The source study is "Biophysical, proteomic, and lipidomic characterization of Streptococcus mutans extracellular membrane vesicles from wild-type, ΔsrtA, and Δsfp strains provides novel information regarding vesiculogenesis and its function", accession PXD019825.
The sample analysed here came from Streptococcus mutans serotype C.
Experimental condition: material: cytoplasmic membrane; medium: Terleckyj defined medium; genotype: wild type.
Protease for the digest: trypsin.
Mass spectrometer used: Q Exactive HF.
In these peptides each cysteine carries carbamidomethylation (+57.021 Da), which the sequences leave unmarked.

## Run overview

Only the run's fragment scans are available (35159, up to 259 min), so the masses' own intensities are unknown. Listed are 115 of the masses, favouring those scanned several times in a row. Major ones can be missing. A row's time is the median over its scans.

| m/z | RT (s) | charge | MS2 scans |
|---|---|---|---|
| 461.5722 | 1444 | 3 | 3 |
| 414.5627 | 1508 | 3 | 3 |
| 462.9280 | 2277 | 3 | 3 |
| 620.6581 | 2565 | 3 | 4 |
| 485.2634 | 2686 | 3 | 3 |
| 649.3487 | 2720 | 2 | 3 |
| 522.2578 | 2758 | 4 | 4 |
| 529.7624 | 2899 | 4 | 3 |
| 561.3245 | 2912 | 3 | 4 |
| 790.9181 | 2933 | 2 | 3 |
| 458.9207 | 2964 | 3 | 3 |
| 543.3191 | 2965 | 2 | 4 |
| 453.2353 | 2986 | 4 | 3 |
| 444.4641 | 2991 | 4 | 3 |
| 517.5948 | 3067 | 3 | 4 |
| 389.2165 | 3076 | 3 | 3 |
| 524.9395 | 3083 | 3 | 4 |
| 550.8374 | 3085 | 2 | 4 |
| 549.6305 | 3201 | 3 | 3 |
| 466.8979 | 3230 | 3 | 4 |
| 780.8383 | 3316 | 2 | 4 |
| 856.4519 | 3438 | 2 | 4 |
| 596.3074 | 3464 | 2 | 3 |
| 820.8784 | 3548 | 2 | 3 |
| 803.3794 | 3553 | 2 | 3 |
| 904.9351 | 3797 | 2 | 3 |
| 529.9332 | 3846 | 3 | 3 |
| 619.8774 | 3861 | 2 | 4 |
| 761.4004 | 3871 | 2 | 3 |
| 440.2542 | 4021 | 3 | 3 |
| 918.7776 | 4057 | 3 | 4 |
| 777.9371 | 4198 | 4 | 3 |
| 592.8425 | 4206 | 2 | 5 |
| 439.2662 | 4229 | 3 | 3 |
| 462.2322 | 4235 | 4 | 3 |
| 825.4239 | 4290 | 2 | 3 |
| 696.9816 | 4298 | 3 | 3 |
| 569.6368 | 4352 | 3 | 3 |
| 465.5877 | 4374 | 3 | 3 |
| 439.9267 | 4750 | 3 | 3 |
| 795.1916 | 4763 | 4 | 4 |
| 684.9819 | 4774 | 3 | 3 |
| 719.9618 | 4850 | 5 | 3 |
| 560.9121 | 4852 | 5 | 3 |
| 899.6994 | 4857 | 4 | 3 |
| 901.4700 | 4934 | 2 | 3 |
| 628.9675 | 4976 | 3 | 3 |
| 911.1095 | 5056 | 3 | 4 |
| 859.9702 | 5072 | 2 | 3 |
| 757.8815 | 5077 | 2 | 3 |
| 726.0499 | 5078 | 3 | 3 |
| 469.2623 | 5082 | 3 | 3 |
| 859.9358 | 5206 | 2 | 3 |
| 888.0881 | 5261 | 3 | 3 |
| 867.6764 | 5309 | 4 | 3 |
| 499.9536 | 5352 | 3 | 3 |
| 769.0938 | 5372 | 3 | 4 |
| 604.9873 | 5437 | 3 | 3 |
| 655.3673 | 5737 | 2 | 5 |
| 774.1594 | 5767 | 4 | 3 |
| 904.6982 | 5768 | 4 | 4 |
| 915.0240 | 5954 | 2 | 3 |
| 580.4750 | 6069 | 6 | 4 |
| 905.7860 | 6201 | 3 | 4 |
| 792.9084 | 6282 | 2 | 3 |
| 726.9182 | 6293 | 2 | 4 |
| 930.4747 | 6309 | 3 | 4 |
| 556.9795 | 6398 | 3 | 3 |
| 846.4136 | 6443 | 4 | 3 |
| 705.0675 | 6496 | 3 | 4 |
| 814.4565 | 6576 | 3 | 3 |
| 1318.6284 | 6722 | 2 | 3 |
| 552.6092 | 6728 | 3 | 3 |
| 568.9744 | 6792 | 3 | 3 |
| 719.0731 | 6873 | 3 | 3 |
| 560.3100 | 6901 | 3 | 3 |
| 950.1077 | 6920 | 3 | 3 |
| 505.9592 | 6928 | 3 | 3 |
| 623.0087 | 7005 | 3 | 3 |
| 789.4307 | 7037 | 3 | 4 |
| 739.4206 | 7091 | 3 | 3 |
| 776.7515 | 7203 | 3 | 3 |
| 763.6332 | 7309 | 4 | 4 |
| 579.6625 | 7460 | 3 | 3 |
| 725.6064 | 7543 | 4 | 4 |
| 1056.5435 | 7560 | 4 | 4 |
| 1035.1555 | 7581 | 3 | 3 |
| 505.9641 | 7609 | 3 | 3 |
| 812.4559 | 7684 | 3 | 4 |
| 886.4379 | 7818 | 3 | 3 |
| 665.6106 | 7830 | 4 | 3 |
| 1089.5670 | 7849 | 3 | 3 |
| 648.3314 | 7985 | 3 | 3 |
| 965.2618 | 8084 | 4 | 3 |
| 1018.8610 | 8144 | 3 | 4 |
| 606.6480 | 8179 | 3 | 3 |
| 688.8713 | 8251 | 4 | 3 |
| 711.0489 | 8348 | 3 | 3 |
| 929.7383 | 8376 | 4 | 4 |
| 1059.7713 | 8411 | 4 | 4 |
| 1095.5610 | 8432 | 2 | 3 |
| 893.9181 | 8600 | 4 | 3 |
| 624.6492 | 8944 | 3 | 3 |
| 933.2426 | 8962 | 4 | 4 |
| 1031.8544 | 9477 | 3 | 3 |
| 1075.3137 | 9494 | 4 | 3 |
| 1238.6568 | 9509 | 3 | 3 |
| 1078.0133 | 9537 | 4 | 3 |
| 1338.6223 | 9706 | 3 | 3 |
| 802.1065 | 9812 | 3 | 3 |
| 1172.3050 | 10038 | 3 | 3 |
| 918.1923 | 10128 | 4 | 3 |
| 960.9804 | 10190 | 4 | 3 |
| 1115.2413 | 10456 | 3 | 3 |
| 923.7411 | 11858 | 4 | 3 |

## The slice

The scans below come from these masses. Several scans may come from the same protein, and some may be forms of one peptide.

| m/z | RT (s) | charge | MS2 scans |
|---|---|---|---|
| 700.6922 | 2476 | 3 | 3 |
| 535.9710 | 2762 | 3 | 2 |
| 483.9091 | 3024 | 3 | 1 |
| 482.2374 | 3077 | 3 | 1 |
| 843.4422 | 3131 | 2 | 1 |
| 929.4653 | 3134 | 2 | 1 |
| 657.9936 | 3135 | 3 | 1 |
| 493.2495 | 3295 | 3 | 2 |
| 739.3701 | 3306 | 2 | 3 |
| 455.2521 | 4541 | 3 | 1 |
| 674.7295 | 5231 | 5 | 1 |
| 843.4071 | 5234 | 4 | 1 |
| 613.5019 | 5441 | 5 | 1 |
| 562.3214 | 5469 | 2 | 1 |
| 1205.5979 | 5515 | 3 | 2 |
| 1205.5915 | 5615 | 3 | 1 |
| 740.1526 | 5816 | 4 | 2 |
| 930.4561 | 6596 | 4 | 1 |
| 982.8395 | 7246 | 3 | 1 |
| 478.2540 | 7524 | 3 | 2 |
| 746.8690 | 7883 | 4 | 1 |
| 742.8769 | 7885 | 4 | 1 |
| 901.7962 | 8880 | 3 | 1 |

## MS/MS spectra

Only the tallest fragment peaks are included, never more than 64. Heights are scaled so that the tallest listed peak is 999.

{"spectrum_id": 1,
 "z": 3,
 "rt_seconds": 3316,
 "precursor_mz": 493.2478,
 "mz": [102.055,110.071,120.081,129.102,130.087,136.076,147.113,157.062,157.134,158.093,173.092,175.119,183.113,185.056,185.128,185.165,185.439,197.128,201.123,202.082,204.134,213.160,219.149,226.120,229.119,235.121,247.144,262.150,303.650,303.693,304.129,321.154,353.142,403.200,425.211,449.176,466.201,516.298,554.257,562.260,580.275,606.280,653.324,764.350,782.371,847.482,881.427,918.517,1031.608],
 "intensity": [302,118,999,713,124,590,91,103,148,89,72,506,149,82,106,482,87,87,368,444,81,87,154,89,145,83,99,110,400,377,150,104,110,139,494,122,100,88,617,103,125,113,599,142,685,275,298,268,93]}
Candidate: SGNGPALVEVESYR, probable
Peaks accounted for:
mz,ion
102.055,immonium E
136.076,immonium Y
158.093,y(1)-NH3
175.119,y(1)
226.120,internal GPA
321.154,y(2)-NH3
425.211,y(3)
466.201,b(6)-H2O
554.257,y(4)
580.275,b(7)-NH3
653.324,y(5)
764.350,y(6)-H2O
782.371,y(6)
881.427,y(7)

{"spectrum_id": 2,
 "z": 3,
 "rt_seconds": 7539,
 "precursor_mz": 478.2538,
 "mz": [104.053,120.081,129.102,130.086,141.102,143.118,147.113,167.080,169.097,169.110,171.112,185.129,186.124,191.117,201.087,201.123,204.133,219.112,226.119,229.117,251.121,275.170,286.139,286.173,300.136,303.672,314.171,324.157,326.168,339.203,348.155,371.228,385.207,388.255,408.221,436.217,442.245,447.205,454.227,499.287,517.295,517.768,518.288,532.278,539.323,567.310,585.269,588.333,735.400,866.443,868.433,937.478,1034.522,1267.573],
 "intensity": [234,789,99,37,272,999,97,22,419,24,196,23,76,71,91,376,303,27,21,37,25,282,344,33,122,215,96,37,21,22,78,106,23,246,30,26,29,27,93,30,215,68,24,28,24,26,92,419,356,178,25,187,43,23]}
Candidate: GIDIPAMFAELAGK, confident
Peaks accounted for:
mz,ion
104.053,immonium M
120.081,immonium F
129.102,y(1)-H2O
130.086,y(1)-NH3
141.102,internal PA-CO
143.118,a(2)
147.113,y(1)
169.097,internal PA
171.112,b(2)
185.129,internal LA
186.124,y(2)-H2O
191.117,internal FA-CO
201.087,internal AE
201.123,internal ID-CO
204.133,y(2)
219.112,internal FA
229.117,internal ID
275.170,y(3)
286.139,b(3)
300.136,internal PAM
314.171,internal AEL
326.168,internal DIP
348.155,internal FAE
371.228,y(4)-NH3
385.207,internal AELA
388.255,y(4)
447.205,internal PAMF
499.287,y(5)-H2O
517.295,y(5)
517.768,y(10)²⁺
567.310,b(6)
588.333,y(6)
735.400,y(7)
866.443,y(8)
937.478,y(9)
1034.522,y(10)

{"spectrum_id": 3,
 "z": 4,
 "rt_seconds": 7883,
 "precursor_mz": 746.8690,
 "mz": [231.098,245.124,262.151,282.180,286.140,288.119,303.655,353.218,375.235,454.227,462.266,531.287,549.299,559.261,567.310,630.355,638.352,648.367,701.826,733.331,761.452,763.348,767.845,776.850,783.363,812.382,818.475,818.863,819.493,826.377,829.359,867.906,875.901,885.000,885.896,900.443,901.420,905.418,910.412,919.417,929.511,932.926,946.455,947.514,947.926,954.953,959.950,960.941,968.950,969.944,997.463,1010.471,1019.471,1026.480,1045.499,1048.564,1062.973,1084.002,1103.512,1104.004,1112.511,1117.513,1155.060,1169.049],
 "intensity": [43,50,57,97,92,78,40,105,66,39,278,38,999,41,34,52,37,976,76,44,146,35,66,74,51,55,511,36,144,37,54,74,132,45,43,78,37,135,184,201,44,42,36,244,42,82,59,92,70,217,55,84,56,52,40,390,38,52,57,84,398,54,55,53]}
Candidate: VGEPAIAIGSPLGSDYANSVTEGIVSSLSR with a calcium ion in place of two protons (+37.947 Da); the site is not settled, probable
Peaks accounted for:
mz,ion
231.098,internal TE
245.124,y(2)-NH3
262.151,y(2)
282.180,internal PAI
286.140,b(3)
288.119,internal TEG
353.218,internal PAIA
375.235,y(3)
454.227,b(5)
462.266,y(4)
531.287,y(5)-H2O
549.299,y(5)
567.310,b(6)
630.355,y(6)-H2O
638.352,b(7)
648.367,y(6)
761.452,y(7)
818.475,y(8)
929.511,y(9)-H2O
947.514,y(9)
1045.499,y(20)²⁺
1048.564,y(10)
1117.513,y(22)²⁺

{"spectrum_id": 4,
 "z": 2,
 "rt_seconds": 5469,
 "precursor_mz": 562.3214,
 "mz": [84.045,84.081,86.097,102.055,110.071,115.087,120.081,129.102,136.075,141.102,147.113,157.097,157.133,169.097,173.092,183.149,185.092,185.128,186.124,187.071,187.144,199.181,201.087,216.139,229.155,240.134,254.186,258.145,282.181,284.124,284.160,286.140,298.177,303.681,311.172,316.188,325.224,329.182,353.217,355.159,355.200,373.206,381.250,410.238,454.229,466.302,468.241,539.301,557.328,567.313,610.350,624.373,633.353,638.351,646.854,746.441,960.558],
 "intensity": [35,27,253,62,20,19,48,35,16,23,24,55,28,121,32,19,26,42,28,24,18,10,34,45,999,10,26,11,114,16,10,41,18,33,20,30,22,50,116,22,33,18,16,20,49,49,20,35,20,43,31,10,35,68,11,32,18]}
Relative to scan 3, this peptide measures about 1860.82 Da lighter. Shared peaks include that scan's b(3), b(5), b(6) and b(7).
Candidate: VGEPAIAIGSPL, confident
Peaks accounted for:
mz,ion
84.045,immonium E-H2O
86.097,immonium L/I
102.055,immonium E
129.102,a(2)
141.102,internal PA-CO
157.097,b(2)
157.133,internal AI-CO
169.097,internal PA
185.092,internal SP
185.128,internal AI
187.071,internal GE
229.155,y(2)
258.145,a(3)
282.181,internal PAI
284.124,internal GEP
286.140,b(3)
298.177,y(3)-H2O
316.188,y(3)
329.182,internal AIGS
353.217,internal PAIA
355.159,internal GEPA
355.200,y(4)-H2O
373.206,y(4)
454.229,b(5)
466.302,internal PAIAI
557.328,y(6)
567.313,b(6)
638.351,b(7)

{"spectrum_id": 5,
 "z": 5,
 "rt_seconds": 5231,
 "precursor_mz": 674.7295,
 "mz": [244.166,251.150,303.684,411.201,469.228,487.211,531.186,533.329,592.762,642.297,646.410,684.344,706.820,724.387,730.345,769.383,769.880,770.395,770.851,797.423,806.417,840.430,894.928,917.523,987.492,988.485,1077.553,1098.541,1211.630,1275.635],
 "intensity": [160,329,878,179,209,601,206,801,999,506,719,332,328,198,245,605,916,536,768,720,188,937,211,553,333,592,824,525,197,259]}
Candidate: NPHHHGFLEDVEQVNLNNPTCGDVISLSVK, probable
Peaks accounted for:
mz,ion
531.186,internal PTCGD
533.329,y(5)
592.762,b(10)²⁺
642.297,b(11)²⁺
646.410,y(6)
706.820,b(12)²⁺
770.851,b(13)²⁺
917.523,y(9)
1077.553,y(10)

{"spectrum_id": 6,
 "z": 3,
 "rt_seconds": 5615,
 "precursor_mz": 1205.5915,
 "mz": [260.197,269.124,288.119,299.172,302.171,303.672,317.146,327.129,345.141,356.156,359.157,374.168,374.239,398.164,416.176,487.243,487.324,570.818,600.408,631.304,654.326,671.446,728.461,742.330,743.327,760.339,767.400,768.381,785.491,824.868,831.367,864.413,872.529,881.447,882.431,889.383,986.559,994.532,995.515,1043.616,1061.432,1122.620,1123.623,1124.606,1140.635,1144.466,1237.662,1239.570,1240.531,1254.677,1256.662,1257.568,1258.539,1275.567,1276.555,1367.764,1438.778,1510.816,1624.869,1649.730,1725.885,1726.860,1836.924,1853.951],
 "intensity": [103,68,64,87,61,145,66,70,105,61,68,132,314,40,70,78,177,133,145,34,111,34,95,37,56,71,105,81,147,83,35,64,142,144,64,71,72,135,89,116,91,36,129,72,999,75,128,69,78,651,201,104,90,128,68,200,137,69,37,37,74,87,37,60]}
Candidate: TVTSQNEN[+0.9840]GETISTNAIQTDAAINPGNSGGALINIK, probable
Peaks accounted for:
mz,ion
260.197,y(2)
269.124,internal NPG
288.119,internal GET
299.172,internal NAI
302.171,b(3)
317.146,internal TSQ
327.129,internal QTD-H2O
345.141,internal QTD
356.156,internal PGNS
359.157,internal TDAA
374.168,internal STNA
374.239,y(3)
416.176,internal QTDA
487.324,y(4)
570.818,y(12)²⁺
600.408,y(5)
631.304,b(6)
671.446,y(6)
728.461,y(7)
742.330,b(7)-H2O
743.327,b(7)-NH3
760.339,b(7)
785.491,y(8)
872.529,y(9)
986.559,y(10)
1061.432,b(10)
1122.620,y(12)-H2O
1123.623,y(12)-NH3
1140.635,y(12)
1144.466,b(11)-H2O
1237.662,y(13)-NH3
1254.677,y(13)
1257.568,b(12)-H2O
1258.539,b(12)-NH3
1275.567,b(12)
1367.764,y(14)
1438.778,y(15)
1624.869,y(17)
1725.885,y(18)
1836.924,y(19)-NH3
1853.951,y(19)

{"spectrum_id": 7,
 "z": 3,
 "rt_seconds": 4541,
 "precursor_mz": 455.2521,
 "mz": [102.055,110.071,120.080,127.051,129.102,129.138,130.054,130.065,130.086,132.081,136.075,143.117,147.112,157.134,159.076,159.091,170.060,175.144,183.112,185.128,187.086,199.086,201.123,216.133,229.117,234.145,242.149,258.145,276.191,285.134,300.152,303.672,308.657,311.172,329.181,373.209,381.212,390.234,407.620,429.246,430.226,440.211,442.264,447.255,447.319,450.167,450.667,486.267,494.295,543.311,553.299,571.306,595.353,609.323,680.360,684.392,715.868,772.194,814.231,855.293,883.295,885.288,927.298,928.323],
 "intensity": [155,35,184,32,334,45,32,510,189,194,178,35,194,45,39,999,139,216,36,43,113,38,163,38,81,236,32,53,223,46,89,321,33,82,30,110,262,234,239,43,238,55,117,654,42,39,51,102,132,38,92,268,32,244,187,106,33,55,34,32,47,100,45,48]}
Candidate: KEALELADIFSK, confident
Peaks accounted for:
mz,ion
102.055,immonium E
120.080,immonium F
129.102,y(1)-H2O
130.086,y(1)-NH3
147.112,y(1)
216.133,y(2)-H2O
234.145,y(2)
258.145,b(2)
300.152,internal LAD
311.172,b(3)-H2O
329.181,b(3)
381.212,y(3)
442.264,b(4)
494.295,y(4)
543.311,a(5)
553.299,b(5)-H2O
571.306,b(5)
609.323,y(5)
680.360,y(6)
684.392,b(6)

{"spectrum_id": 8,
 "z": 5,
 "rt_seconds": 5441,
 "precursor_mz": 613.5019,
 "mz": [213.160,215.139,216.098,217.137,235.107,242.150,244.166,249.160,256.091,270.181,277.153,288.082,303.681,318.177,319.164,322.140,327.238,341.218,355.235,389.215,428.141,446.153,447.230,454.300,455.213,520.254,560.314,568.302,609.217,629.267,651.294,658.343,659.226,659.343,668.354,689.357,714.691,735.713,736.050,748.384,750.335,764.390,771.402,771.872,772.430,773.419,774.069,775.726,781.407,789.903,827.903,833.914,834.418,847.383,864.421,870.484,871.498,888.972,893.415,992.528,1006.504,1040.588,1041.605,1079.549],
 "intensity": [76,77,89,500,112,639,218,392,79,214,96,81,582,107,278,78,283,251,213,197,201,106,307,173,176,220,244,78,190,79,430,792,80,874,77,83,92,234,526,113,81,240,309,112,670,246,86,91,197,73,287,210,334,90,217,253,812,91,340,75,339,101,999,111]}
Candidate: DGDSAYLVTN[+0.9840]NHVVKDAEKLEIMMANGK, unlikely / DGDSAYLVTNN[+0.9840]HVVKDAEKLEIMMANGK, unlikely / DGDSAYLVTNNHVVKDAEKLEIMMANGK with an M+1 precursor, unlikely
Peaks accounted for (top candidate):
mz,ion
288.082,b(3)
318.177,y(3)
322.140,internal SAY
327.238,internal VVK
389.215,y(4)
428.141,b(5)-H2O
446.153,b(5)
520.254,y(5)
609.217,b(6)
651.294,y(6)
659.343,y(12)-NH3²⁺
714.691,y(19)³⁺
748.384,y(20)³⁺
764.390,y(7)
781.407,y(21)³⁺
893.415,y(8)
1006.504,y(9)

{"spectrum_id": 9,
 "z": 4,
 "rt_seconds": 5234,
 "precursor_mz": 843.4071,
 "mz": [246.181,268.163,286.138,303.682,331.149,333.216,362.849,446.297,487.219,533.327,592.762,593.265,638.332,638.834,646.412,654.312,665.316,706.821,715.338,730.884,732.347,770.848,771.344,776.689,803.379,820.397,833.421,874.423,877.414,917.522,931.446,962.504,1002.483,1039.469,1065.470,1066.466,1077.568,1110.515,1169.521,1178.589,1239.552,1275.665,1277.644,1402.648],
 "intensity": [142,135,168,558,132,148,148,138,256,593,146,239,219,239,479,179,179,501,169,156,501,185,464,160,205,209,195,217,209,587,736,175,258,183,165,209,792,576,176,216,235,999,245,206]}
Candidate: NPHHHGFLEDVEQVNLNN[+0.9840]PTCGDVISLSVK, possible / NPHHHGFLEDVEQVNLN[+0.9840]NPTCGDVISLSVK, unlikely / NPHHHGFLEDVEQVNLNNPTCGDVISLSVK with an M+1 precursor, unlikely / NPHHHGFLEDVEQVN[+0.9840]LNNPTCGDVISLSVK, unlikely
Peaks accounted for (top candidate):
mz,ion
246.181,y(2)
331.149,b(3)-H2O
333.216,y(3)
446.297,y(4)
533.327,y(5)
592.762,b(10)²⁺
638.332,y(12)²⁺
638.834,y(12)²⁺ M+1
646.412,y(6)
706.821,b(12)²⁺
770.848,b(13)²⁺
820.397,b(14)²⁺
877.414,b(15)²⁺
917.522,y(9)
1039.469,b(18)-H2O²⁺
1077.568,y(10)
1178.589,y(11)
1275.665,y(12)

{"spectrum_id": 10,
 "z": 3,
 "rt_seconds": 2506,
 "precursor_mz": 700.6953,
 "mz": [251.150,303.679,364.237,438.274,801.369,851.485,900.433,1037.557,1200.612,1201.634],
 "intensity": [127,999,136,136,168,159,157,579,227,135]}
Candidate: NKSEDGLGVYGEGSGVIYKK, probable
Peaks accounted for:
mz,ion
438.274,y(3)
801.369,b(8)
851.485,y(8)
900.433,b(9)
1037.557,y(10)
1200.612,y(11)

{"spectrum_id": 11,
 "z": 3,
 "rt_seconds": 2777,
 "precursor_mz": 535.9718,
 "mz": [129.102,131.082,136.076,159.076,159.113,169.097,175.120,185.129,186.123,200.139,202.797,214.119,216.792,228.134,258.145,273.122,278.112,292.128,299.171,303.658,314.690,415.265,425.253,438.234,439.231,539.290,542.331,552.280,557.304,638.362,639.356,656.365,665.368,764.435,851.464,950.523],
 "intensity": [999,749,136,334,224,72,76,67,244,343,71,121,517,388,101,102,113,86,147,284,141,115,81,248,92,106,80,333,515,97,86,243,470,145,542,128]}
Candidate: NVKNTVVSVINYQK, confident
Peaks accounted for:
mz,ion
129.102,y(1)-H2O
136.076,immonium Y
186.123,a(2)
200.139,internal IN-CO
214.119,b(2)
228.134,internal IN
258.145,y(2)-NH3
278.112,internal NY
292.128,internal YQ
438.234,y(3)
439.231,b(4)-NH3
539.290,b(5)-H2O
552.280,y(4)
557.304,b(5)
638.362,b(6)-H2O
639.356,b(6)-NH3
656.365,b(6)
665.368,y(5)
764.435,y(6)
851.464,y(7)
950.523,y(8)

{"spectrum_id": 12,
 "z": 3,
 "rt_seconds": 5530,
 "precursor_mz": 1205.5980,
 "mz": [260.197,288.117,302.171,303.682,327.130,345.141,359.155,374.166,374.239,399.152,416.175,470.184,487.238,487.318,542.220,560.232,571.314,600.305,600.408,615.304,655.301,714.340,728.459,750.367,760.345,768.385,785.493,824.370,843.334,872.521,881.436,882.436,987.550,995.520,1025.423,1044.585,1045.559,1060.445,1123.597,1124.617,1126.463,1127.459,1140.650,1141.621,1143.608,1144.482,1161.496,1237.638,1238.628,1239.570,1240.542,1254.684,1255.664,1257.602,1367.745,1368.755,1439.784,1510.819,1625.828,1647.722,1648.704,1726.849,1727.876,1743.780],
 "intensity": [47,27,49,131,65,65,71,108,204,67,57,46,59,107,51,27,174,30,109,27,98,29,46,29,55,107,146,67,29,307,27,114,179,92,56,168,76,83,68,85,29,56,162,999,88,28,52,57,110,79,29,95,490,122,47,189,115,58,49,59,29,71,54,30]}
Same precursor as scan 6. A modification may sit on another residue here, which would move the fragments between the two sites. Shared peaks include scan 6's b(7), y(2), y(3), y(4), y(5), y(7), y(8) and y(9).
Candidate: TVTSQNENGETISTNAIQTDAAINPGN[+0.9840]SGGALINIK, confident
Peaks accounted for:
mz,ion
260.197,y(2)
288.117,internal GET
302.171,b(3)
327.130,internal QTD-H2O
345.141,internal QTD
359.155,internal TDAA
374.166,internal STNA
374.239,y(3)
416.175,internal QTDA
487.318,y(4)
571.314,y(12)²⁺
600.408,y(5)
728.459,y(7)
760.345,b(7)
785.493,y(8)
872.521,y(9)
987.550,y(10)
1060.445,b(10)
1123.597,y(12)-H2O
1141.621,y(12)
1144.482,b(11)-NH3
1161.496,b(11)
1237.638,y(13)-H2O
1238.628,y(13)-NH3
1255.664,y(13)
1368.755,y(14)
1439.784,y(15)
1510.819,y(16)
1625.828,y(17)
1647.722,b(16)
1743.780,b(17)-NH3

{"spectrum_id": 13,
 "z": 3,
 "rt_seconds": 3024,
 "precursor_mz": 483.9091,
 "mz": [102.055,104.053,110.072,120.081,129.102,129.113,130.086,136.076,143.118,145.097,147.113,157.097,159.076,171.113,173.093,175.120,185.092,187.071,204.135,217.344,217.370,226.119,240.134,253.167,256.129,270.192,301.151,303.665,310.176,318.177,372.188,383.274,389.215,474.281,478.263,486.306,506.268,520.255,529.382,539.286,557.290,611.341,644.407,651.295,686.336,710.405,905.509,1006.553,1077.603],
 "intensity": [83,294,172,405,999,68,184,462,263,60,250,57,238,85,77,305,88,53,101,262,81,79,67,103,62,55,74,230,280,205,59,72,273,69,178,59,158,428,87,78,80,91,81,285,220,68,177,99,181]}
Candidate: DAEKLEIMMANGK, confident
Peaks accounted for:
mz,ion
102.055,immonium E
104.053,immonium M
129.102,y(1)-H2O
130.086,y(1)-NH3
147.113,y(1)
159.076,a(2)
187.071,b(2)
204.135,y(2)
301.151,y(3)-NH3
318.177,y(3)
372.188,y(4)-NH3
389.215,y(4)
520.255,y(5)
539.286,b(5)-H2O
557.290,b(5)
651.295,y(6)
686.336,b(6)

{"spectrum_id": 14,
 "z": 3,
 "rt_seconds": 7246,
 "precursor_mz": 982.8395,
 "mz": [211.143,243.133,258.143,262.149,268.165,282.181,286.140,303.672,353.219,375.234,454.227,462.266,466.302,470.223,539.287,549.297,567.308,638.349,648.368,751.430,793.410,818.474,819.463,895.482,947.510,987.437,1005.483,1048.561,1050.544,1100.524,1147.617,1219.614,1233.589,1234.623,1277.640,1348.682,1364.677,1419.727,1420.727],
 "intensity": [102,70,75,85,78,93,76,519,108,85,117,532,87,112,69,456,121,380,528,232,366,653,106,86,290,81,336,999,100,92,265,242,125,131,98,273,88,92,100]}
Compared with scan 3, the neutral mass is about 37.95 Da lighter. The peaks in common include that scan's y(2), y(3), y(4), y(5), y(6), y(8), y(9) and y(10).
Candidate: VGEPAIAIGSPLGSDYANSVTEGIVSSLSR, confident
Peaks accounted for:
mz,ion
211.143,internal PL
258.143,a(3)
262.149,y(2)
268.165,internal PLG
282.181,internal PAI
286.140,b(3)
353.219,internal PAIA
375.234,y(3)
454.227,b(5)
462.266,y(4)
466.302,internal PAIAI
470.223,internal PLGSD
549.297,y(5)
567.308,b(6)
638.349,b(7)
648.368,y(6)
751.430,b(8)
818.474,y(8)
895.482,b(10)
947.510,y(9)
1048.561,y(10)
1147.617,y(11)
1348.682,y(13)
1419.727,y(14)
1420.727,y(14) M+1

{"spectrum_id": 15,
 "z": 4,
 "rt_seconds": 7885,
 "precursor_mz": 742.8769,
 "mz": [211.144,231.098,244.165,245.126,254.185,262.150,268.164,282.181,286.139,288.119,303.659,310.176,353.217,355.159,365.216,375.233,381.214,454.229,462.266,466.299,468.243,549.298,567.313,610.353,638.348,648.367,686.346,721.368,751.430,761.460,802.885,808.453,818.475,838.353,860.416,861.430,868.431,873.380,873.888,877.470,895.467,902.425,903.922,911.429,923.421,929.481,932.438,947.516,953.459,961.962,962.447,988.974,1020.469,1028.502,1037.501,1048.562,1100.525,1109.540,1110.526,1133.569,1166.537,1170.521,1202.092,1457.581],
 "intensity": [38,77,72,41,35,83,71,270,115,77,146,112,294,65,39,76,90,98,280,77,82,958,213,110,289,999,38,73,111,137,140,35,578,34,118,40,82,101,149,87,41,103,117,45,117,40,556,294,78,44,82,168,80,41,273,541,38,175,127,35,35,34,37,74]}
Candidate: not identified

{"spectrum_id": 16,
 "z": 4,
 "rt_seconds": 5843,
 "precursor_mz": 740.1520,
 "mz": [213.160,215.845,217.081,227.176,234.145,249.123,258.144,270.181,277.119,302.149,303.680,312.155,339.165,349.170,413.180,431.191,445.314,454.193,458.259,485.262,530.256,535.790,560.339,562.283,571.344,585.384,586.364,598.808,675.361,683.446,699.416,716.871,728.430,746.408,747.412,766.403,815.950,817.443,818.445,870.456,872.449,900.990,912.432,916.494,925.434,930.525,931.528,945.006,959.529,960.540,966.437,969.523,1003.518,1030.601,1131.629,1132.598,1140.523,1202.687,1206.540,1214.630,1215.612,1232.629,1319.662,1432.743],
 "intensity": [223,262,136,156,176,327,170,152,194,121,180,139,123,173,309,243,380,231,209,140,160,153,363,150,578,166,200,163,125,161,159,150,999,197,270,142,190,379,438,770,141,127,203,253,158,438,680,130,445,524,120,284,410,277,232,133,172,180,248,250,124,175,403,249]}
Candidate: DTLKIPSDVTSGIVVLSTQSGMPADGKLK, confident
Peaks accounted for:
mz,ion
213.160,internal IV
217.081,b(2)
258.144,internal SGI
270.181,internal GIV
312.155,b(3)-H2O
445.314,y(4)
458.259,b(4)
485.262,b(9)²⁺
535.790,b(10)²⁺
560.339,y(5)
571.344,b(5)
598.808,b(12)-H2O²⁺
716.871,y(14)²⁺
728.430,y(7)
766.403,y(15)²⁺
815.950,y(16)²⁺
870.456,b(8)
900.990,y(18)²⁺
916.494,y(9)
969.523,b(9)
1003.518,y(10)
1214.630,b(12)
1215.612,y(12)-NH3
1232.629,y(12)
1319.662,y(13)
1432.743,y(14)
Another precursor seems to contribute: EFATVLAALNVDSK/2 at m/z 739.40, with y(2) 234.145, b(2) 277.119, y(3) 349.170, y(5) 562.283, y(6) 675.361, y(7) 746.408, y(8) 817.443, y(9) 930.525

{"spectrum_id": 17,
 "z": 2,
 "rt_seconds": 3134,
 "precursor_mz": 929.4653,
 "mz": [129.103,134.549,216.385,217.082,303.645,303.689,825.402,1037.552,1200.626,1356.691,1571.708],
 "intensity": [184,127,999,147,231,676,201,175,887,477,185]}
Candidate: SEDGLGVYGEGSGVIYKK, possible
Peaks accounted for:
mz,ion
129.103,y(1)-H2O
217.082,b(2)
1037.552,y(10)
1200.626,y(11)
1356.691,y(13)

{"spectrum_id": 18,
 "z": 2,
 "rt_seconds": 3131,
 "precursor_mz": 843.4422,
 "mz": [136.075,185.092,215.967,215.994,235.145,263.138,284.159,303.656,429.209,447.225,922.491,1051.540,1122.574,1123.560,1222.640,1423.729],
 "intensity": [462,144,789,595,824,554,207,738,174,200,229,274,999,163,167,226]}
Candidate: YVTTVAEFANSDKIK, probable
Peaks accounted for:
mz,ion
136.075,immonium Y
235.145,a(2)
263.138,b(2)
447.225,b(4)-H2O
922.491,y(8)
1051.540,y(9)
1122.574,y(10)
1423.729,y(13)

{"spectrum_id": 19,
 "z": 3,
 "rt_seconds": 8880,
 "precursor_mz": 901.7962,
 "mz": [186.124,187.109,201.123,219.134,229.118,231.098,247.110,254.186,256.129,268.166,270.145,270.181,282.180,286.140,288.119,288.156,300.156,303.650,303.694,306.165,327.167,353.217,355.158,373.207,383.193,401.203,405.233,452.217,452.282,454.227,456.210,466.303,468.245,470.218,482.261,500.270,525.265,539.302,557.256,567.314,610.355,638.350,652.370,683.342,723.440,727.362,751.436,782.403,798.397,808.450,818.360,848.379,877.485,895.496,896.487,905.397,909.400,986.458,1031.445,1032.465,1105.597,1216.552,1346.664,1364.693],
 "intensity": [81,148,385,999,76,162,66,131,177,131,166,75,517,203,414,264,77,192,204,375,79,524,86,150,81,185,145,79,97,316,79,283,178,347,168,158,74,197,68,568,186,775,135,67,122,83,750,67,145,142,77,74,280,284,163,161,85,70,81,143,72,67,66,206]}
Relative to scan 14, this peptide measures about 243.13 Da lighter. The peaks in common include that scan's b(3), b(5), b(6), b(7), b(8) and b(10). Shifted by that mass: that scan's y(4) to 219.134 (y(2) here), y(5) to 306.165 (y(3) here), y(6) to 405.233 (y(4) here).
Candidate: VGEPAIAIGSPLGSDYANSVTEGIVSSL, probable
Peaks accounted for:
mz,ion
187.109,internal SV
201.123,y(2)-H2O
219.134,y(2)
231.098,internal TE
268.166,internal PLG
270.181,internal GIV
282.180,internal PAI
286.140,b(3)
288.119,internal TEG
288.156,y(3)-H2O
300.156,internal EGI
306.165,y(3)
353.217,internal PAIA
355.158,internal GEPA
383.193,b(4)
401.203,internal TEGI
405.233,y(4)
454.227,b(5)
466.303,internal PAIAI
567.314,b(6)
610.355,a(7)
638.350,b(7)
723.440,a(8)
751.436,b(8)
808.450,b(9)
877.485,b(10)-H2O
895.496,b(10)
1364.693,b(15)

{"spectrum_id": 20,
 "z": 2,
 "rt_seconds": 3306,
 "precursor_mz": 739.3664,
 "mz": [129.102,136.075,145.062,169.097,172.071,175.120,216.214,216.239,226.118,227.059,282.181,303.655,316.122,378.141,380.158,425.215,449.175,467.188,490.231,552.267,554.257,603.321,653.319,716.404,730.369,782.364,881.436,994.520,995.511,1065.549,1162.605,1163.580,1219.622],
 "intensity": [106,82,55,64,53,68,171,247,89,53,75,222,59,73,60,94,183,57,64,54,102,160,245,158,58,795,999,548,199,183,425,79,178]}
Same neutral mass as scan 1, at another charge and at about the same time. Recurring here: that scan's y(1), y(3), y(4), y(5), y(6) and y(7).
Candidate: SGNGPALVEVESYR, confident
Peaks accounted for:
mz,ion
136.075,immonium Y
145.062,b(2)
169.097,internal PA
172.071,internal GN
175.120,y(1)
226.118,internal GPA
282.181,internal PAL
316.122,b(4)
425.215,y(3)
467.188,b(6)-NH3
554.257,y(4)
653.319,y(5)
730.369,prec-H2O²⁺
782.364,y(6)
881.436,y(7)
994.520,y(8)
1065.549,y(9)
1162.605,y(10)
1219.622,y(11)

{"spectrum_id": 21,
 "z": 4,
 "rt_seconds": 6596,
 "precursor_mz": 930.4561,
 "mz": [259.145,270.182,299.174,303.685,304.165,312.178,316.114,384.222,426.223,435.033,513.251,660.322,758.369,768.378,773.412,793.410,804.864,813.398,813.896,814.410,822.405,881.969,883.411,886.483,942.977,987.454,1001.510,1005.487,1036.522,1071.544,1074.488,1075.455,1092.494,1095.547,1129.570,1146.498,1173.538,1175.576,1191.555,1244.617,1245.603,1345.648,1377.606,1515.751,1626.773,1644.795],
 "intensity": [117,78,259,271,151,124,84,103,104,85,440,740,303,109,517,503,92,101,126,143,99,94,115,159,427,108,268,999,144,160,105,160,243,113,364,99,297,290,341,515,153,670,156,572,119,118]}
Candidate: GFVQGMTHFSVGEEAASVGAIQGLTDQDIIFSNHR, confident
Peaks accounted for:
mz,ion
304.165,b(3)
312.178,y(2)
316.114,internal GEE
426.223,y(3)
513.251,y(4)
660.322,y(5)
758.369,y(13)²⁺
773.412,y(6)
813.398,y(14)-H2O²⁺
813.896,y(14)-NH3²⁺
822.405,y(14)²⁺
886.483,y(7)
942.977,y(17)²⁺
987.454,b(9)-H2O
1001.510,y(8)
1071.544,y(20)²⁺
1074.488,b(10)-H2O
1075.455,b(10)-NH3
1092.494,b(10)
1129.570,y(9)
1173.538,b(11)-H2O
1191.555,b(11)
1244.617,y(10)
1345.648,y(11)
1377.606,b(13)
1515.751,y(13)
1626.773,y(14)-NH3

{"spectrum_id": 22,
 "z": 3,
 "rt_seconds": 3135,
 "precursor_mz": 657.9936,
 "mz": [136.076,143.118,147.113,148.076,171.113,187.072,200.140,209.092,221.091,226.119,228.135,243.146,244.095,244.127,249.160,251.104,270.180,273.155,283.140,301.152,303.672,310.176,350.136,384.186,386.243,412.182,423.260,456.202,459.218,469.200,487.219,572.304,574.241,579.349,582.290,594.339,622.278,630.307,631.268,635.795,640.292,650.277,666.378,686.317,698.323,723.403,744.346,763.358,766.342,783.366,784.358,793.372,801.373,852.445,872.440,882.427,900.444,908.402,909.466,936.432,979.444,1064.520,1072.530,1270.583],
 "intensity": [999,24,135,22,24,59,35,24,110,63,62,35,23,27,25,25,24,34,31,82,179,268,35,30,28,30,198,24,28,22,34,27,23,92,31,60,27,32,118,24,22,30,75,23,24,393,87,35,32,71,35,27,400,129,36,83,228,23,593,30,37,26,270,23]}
Relative to scan 10, the neutral mass is about 128.11 Da lighter. Shared peaks include scan 10's b(8) and b(9). Moved by the same mass: that scan's y(3) to 310.176 (y(2) here), y(10) to 909.466 (y(9) here), y(11) to 1072.530 (y(10) here).
Candidate: NKSEDGLGVYGEGSGVIYK, confident
Peaks accounted for:
mz,ion
136.076,immonium Y
143.118,internal GL-CO
147.113,y(1)
171.113,internal GL
187.072,internal GE
221.091,internal YG
226.119,b(2)-NH3
228.135,internal GLG
243.146,b(2)
244.095,internal GEG
244.127,internal SGV
270.180,internal LGV
301.152,internal GSGV
310.176,y(2)
350.136,internal YGE
423.260,y(3)
459.218,b(4)
574.241,b(5)
579.349,y(5)
631.268,b(6)
666.378,y(6)
723.403,y(7)
744.346,b(7)
783.366,b(8)-H2O
801.373,b(8)
852.445,y(8)
882.427,b(9)-H2O
900.444,b(9)
909.466,y(9)
1072.530,y(10)

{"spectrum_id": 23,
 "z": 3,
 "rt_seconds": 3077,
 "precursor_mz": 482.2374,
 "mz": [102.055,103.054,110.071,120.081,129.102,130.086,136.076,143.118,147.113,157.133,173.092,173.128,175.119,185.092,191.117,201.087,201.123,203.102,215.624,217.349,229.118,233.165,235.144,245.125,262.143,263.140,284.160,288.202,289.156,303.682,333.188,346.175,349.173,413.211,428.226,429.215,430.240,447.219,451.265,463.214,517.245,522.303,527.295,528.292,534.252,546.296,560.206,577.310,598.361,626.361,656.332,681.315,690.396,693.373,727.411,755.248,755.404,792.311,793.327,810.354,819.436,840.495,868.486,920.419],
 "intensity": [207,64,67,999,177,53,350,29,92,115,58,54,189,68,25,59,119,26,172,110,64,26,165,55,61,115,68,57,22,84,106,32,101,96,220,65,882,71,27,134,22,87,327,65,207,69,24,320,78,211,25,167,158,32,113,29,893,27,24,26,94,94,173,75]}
Relative to scan 18, the neutral mass is about 241.18 Da lighter. Recurring here: scan 18's b(2). Shifted by that mass: that scan's y(8) to 681.315 (y(6) here), y(9) to 810.354 (y(7) here).
Candidate: YVTTVAEFANSDK, confident
Peaks accounted for:
mz,ion
102.055,immonium E
120.081,immonium F
129.102,y(1)-H2O
130.086,y(1)-NH3
136.076,immonium Y
147.113,y(1)
235.144,a(2)
245.125,b(2)-H2O
262.143,y(2)
263.140,b(2)
346.175,b(3)-H2O
349.173,y(3)
447.219,b(4)-H2O
463.214,y(4)
534.252,y(5)
546.296,b(5)-H2O
681.315,y(6)
793.327,y(7)-NH3
810.354,y(7)
Another precursor seems to contribute: VRGDVVEIFPASR/3 at m/z 482.27, with y(1) 175.119, y(3) 333.188, b(4) 428.226, y(4) 430.240, b(5) 527.295, y(5) 577.310, b(6) 626.361, y(6) 690.396, b(7) 755.404, y(7) 819.436, b(8) 868.486

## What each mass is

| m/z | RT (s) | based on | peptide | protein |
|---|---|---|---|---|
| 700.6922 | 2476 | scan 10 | NKSEDGLGVYGEGSGVIYKK | htrA |
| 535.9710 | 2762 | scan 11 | NVKNTVVSVINYQK | htrA |
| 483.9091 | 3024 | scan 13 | DAEKLEIMMANGK | htrA |
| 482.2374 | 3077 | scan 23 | YVTTVAEFANSDK | htrA |
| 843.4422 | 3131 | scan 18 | YVTTVAEFANSDKIK | htrA |
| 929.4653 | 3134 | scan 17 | SEDGLGVYGEGSGVIYKK (uncertain) | htrA, if the peptide is right |
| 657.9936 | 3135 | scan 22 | NKSEDGLGVYGEGSGVIYK | htrA |
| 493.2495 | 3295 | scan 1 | SGNGPALVEVESYR | Thiamine pyrophosphate-dependent dehydrogenase E1 component subunit alpha (A0AAX1K1M4) |
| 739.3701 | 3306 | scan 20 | SGNGPALVEVESYR | Thiamine pyrophosphate-dependent dehydrogenase E1 component subunit alpha (A0AAX1K1M4) |
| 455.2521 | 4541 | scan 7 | KEALELADIFSK | SUF system NifU family Fe-S cluster assembly protein (A0AAX1K1Z6) |
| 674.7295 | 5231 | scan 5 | NPHHHGFLEDVEQVNLNNPTCGDVISLSVK | SUF system NifU family Fe-S cluster assembly protein (A0AAX1K1Z6) |
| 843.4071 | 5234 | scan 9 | NPHHHGFLEDVEQVNLNN[+0.9840]PTCGDVISLSVK (uncertain) | SUF system NifU family Fe-S cluster assembly protein (A0AAX1K1Z6) |
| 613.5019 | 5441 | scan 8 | DGDSAYLVTN[+0.9840]NHVVKDAEKLEIMMANGK (only a guess) | htrA, if the peptide is right |
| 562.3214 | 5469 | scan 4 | VGEPAIAIGSPL | htrA |
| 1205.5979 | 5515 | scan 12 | TVTSQNENGETISTNAIQTDAAINPGN[+0.9840]SGGALINIK | htrA |
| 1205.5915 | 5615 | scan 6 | TVTSQNEN[+0.9840]GETISTNAIQTDAAINPGNSGGALINIK | htrA |
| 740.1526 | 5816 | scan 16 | DTLKIPSDVTSGIVVLSTQSGMPADGKLK | htrA |
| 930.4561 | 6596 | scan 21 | GFVQGMTHFSVGEEAASVGAIQGLTDQDIIFSNHR | Thiamine pyrophosphate-dependent dehydrogenase E1 component subunit alpha (A0AAX1K1M4) |
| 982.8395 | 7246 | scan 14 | VGEPAIAIGSPLGSDYANSVTEGIVSSLSR | htrA |
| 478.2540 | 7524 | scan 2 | GIDIPAMFAELAGK | Thiamine pyrophosphate-dependent dehydrogenase E1 component subunit alpha (A0AAX1K1M4) |
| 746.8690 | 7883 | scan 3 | VGEPAIAIGSPLGSDYANSVTEGIVSSLSR with a calcium ion in place of two protons (+37.947 Da) (unlocalised) | htrA |
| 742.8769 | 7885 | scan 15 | unknown | - |
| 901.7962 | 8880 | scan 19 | VGEPAIAIGSPLGSDYANSVTEGIVSSL | htrA |

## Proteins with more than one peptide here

- Scans 1, 2, 20 and 21: 3 peptides of Thiamine pyrophosphate-dependent dehydrogenase E1 component subunit alpha (IGS65_008290, A0AAX1K1M4). These scans cover residues 42-76, 85-98 and 237-250 of its 331 residues.
- Scans 3, 4, 6, 10, 11, 12, 13, 14, 16, 18, 19, 22 and 23: 11 peptides of Serine protease HtrA (htrA, Q8DRQ6). These scans cover residues 67-80, 96-115, 131-143, 167-247 and 316-344 of its 402 residues. Scans 8 and 17 may belong here too.
- Scans 5, 7 and 9: 2 peptides of SUF system NifU family Fe-S cluster assembly protein (IGS65_006570, A0AAX1K1Z6). These scans cover residues 20-49 and 85-96 of its 144 residues.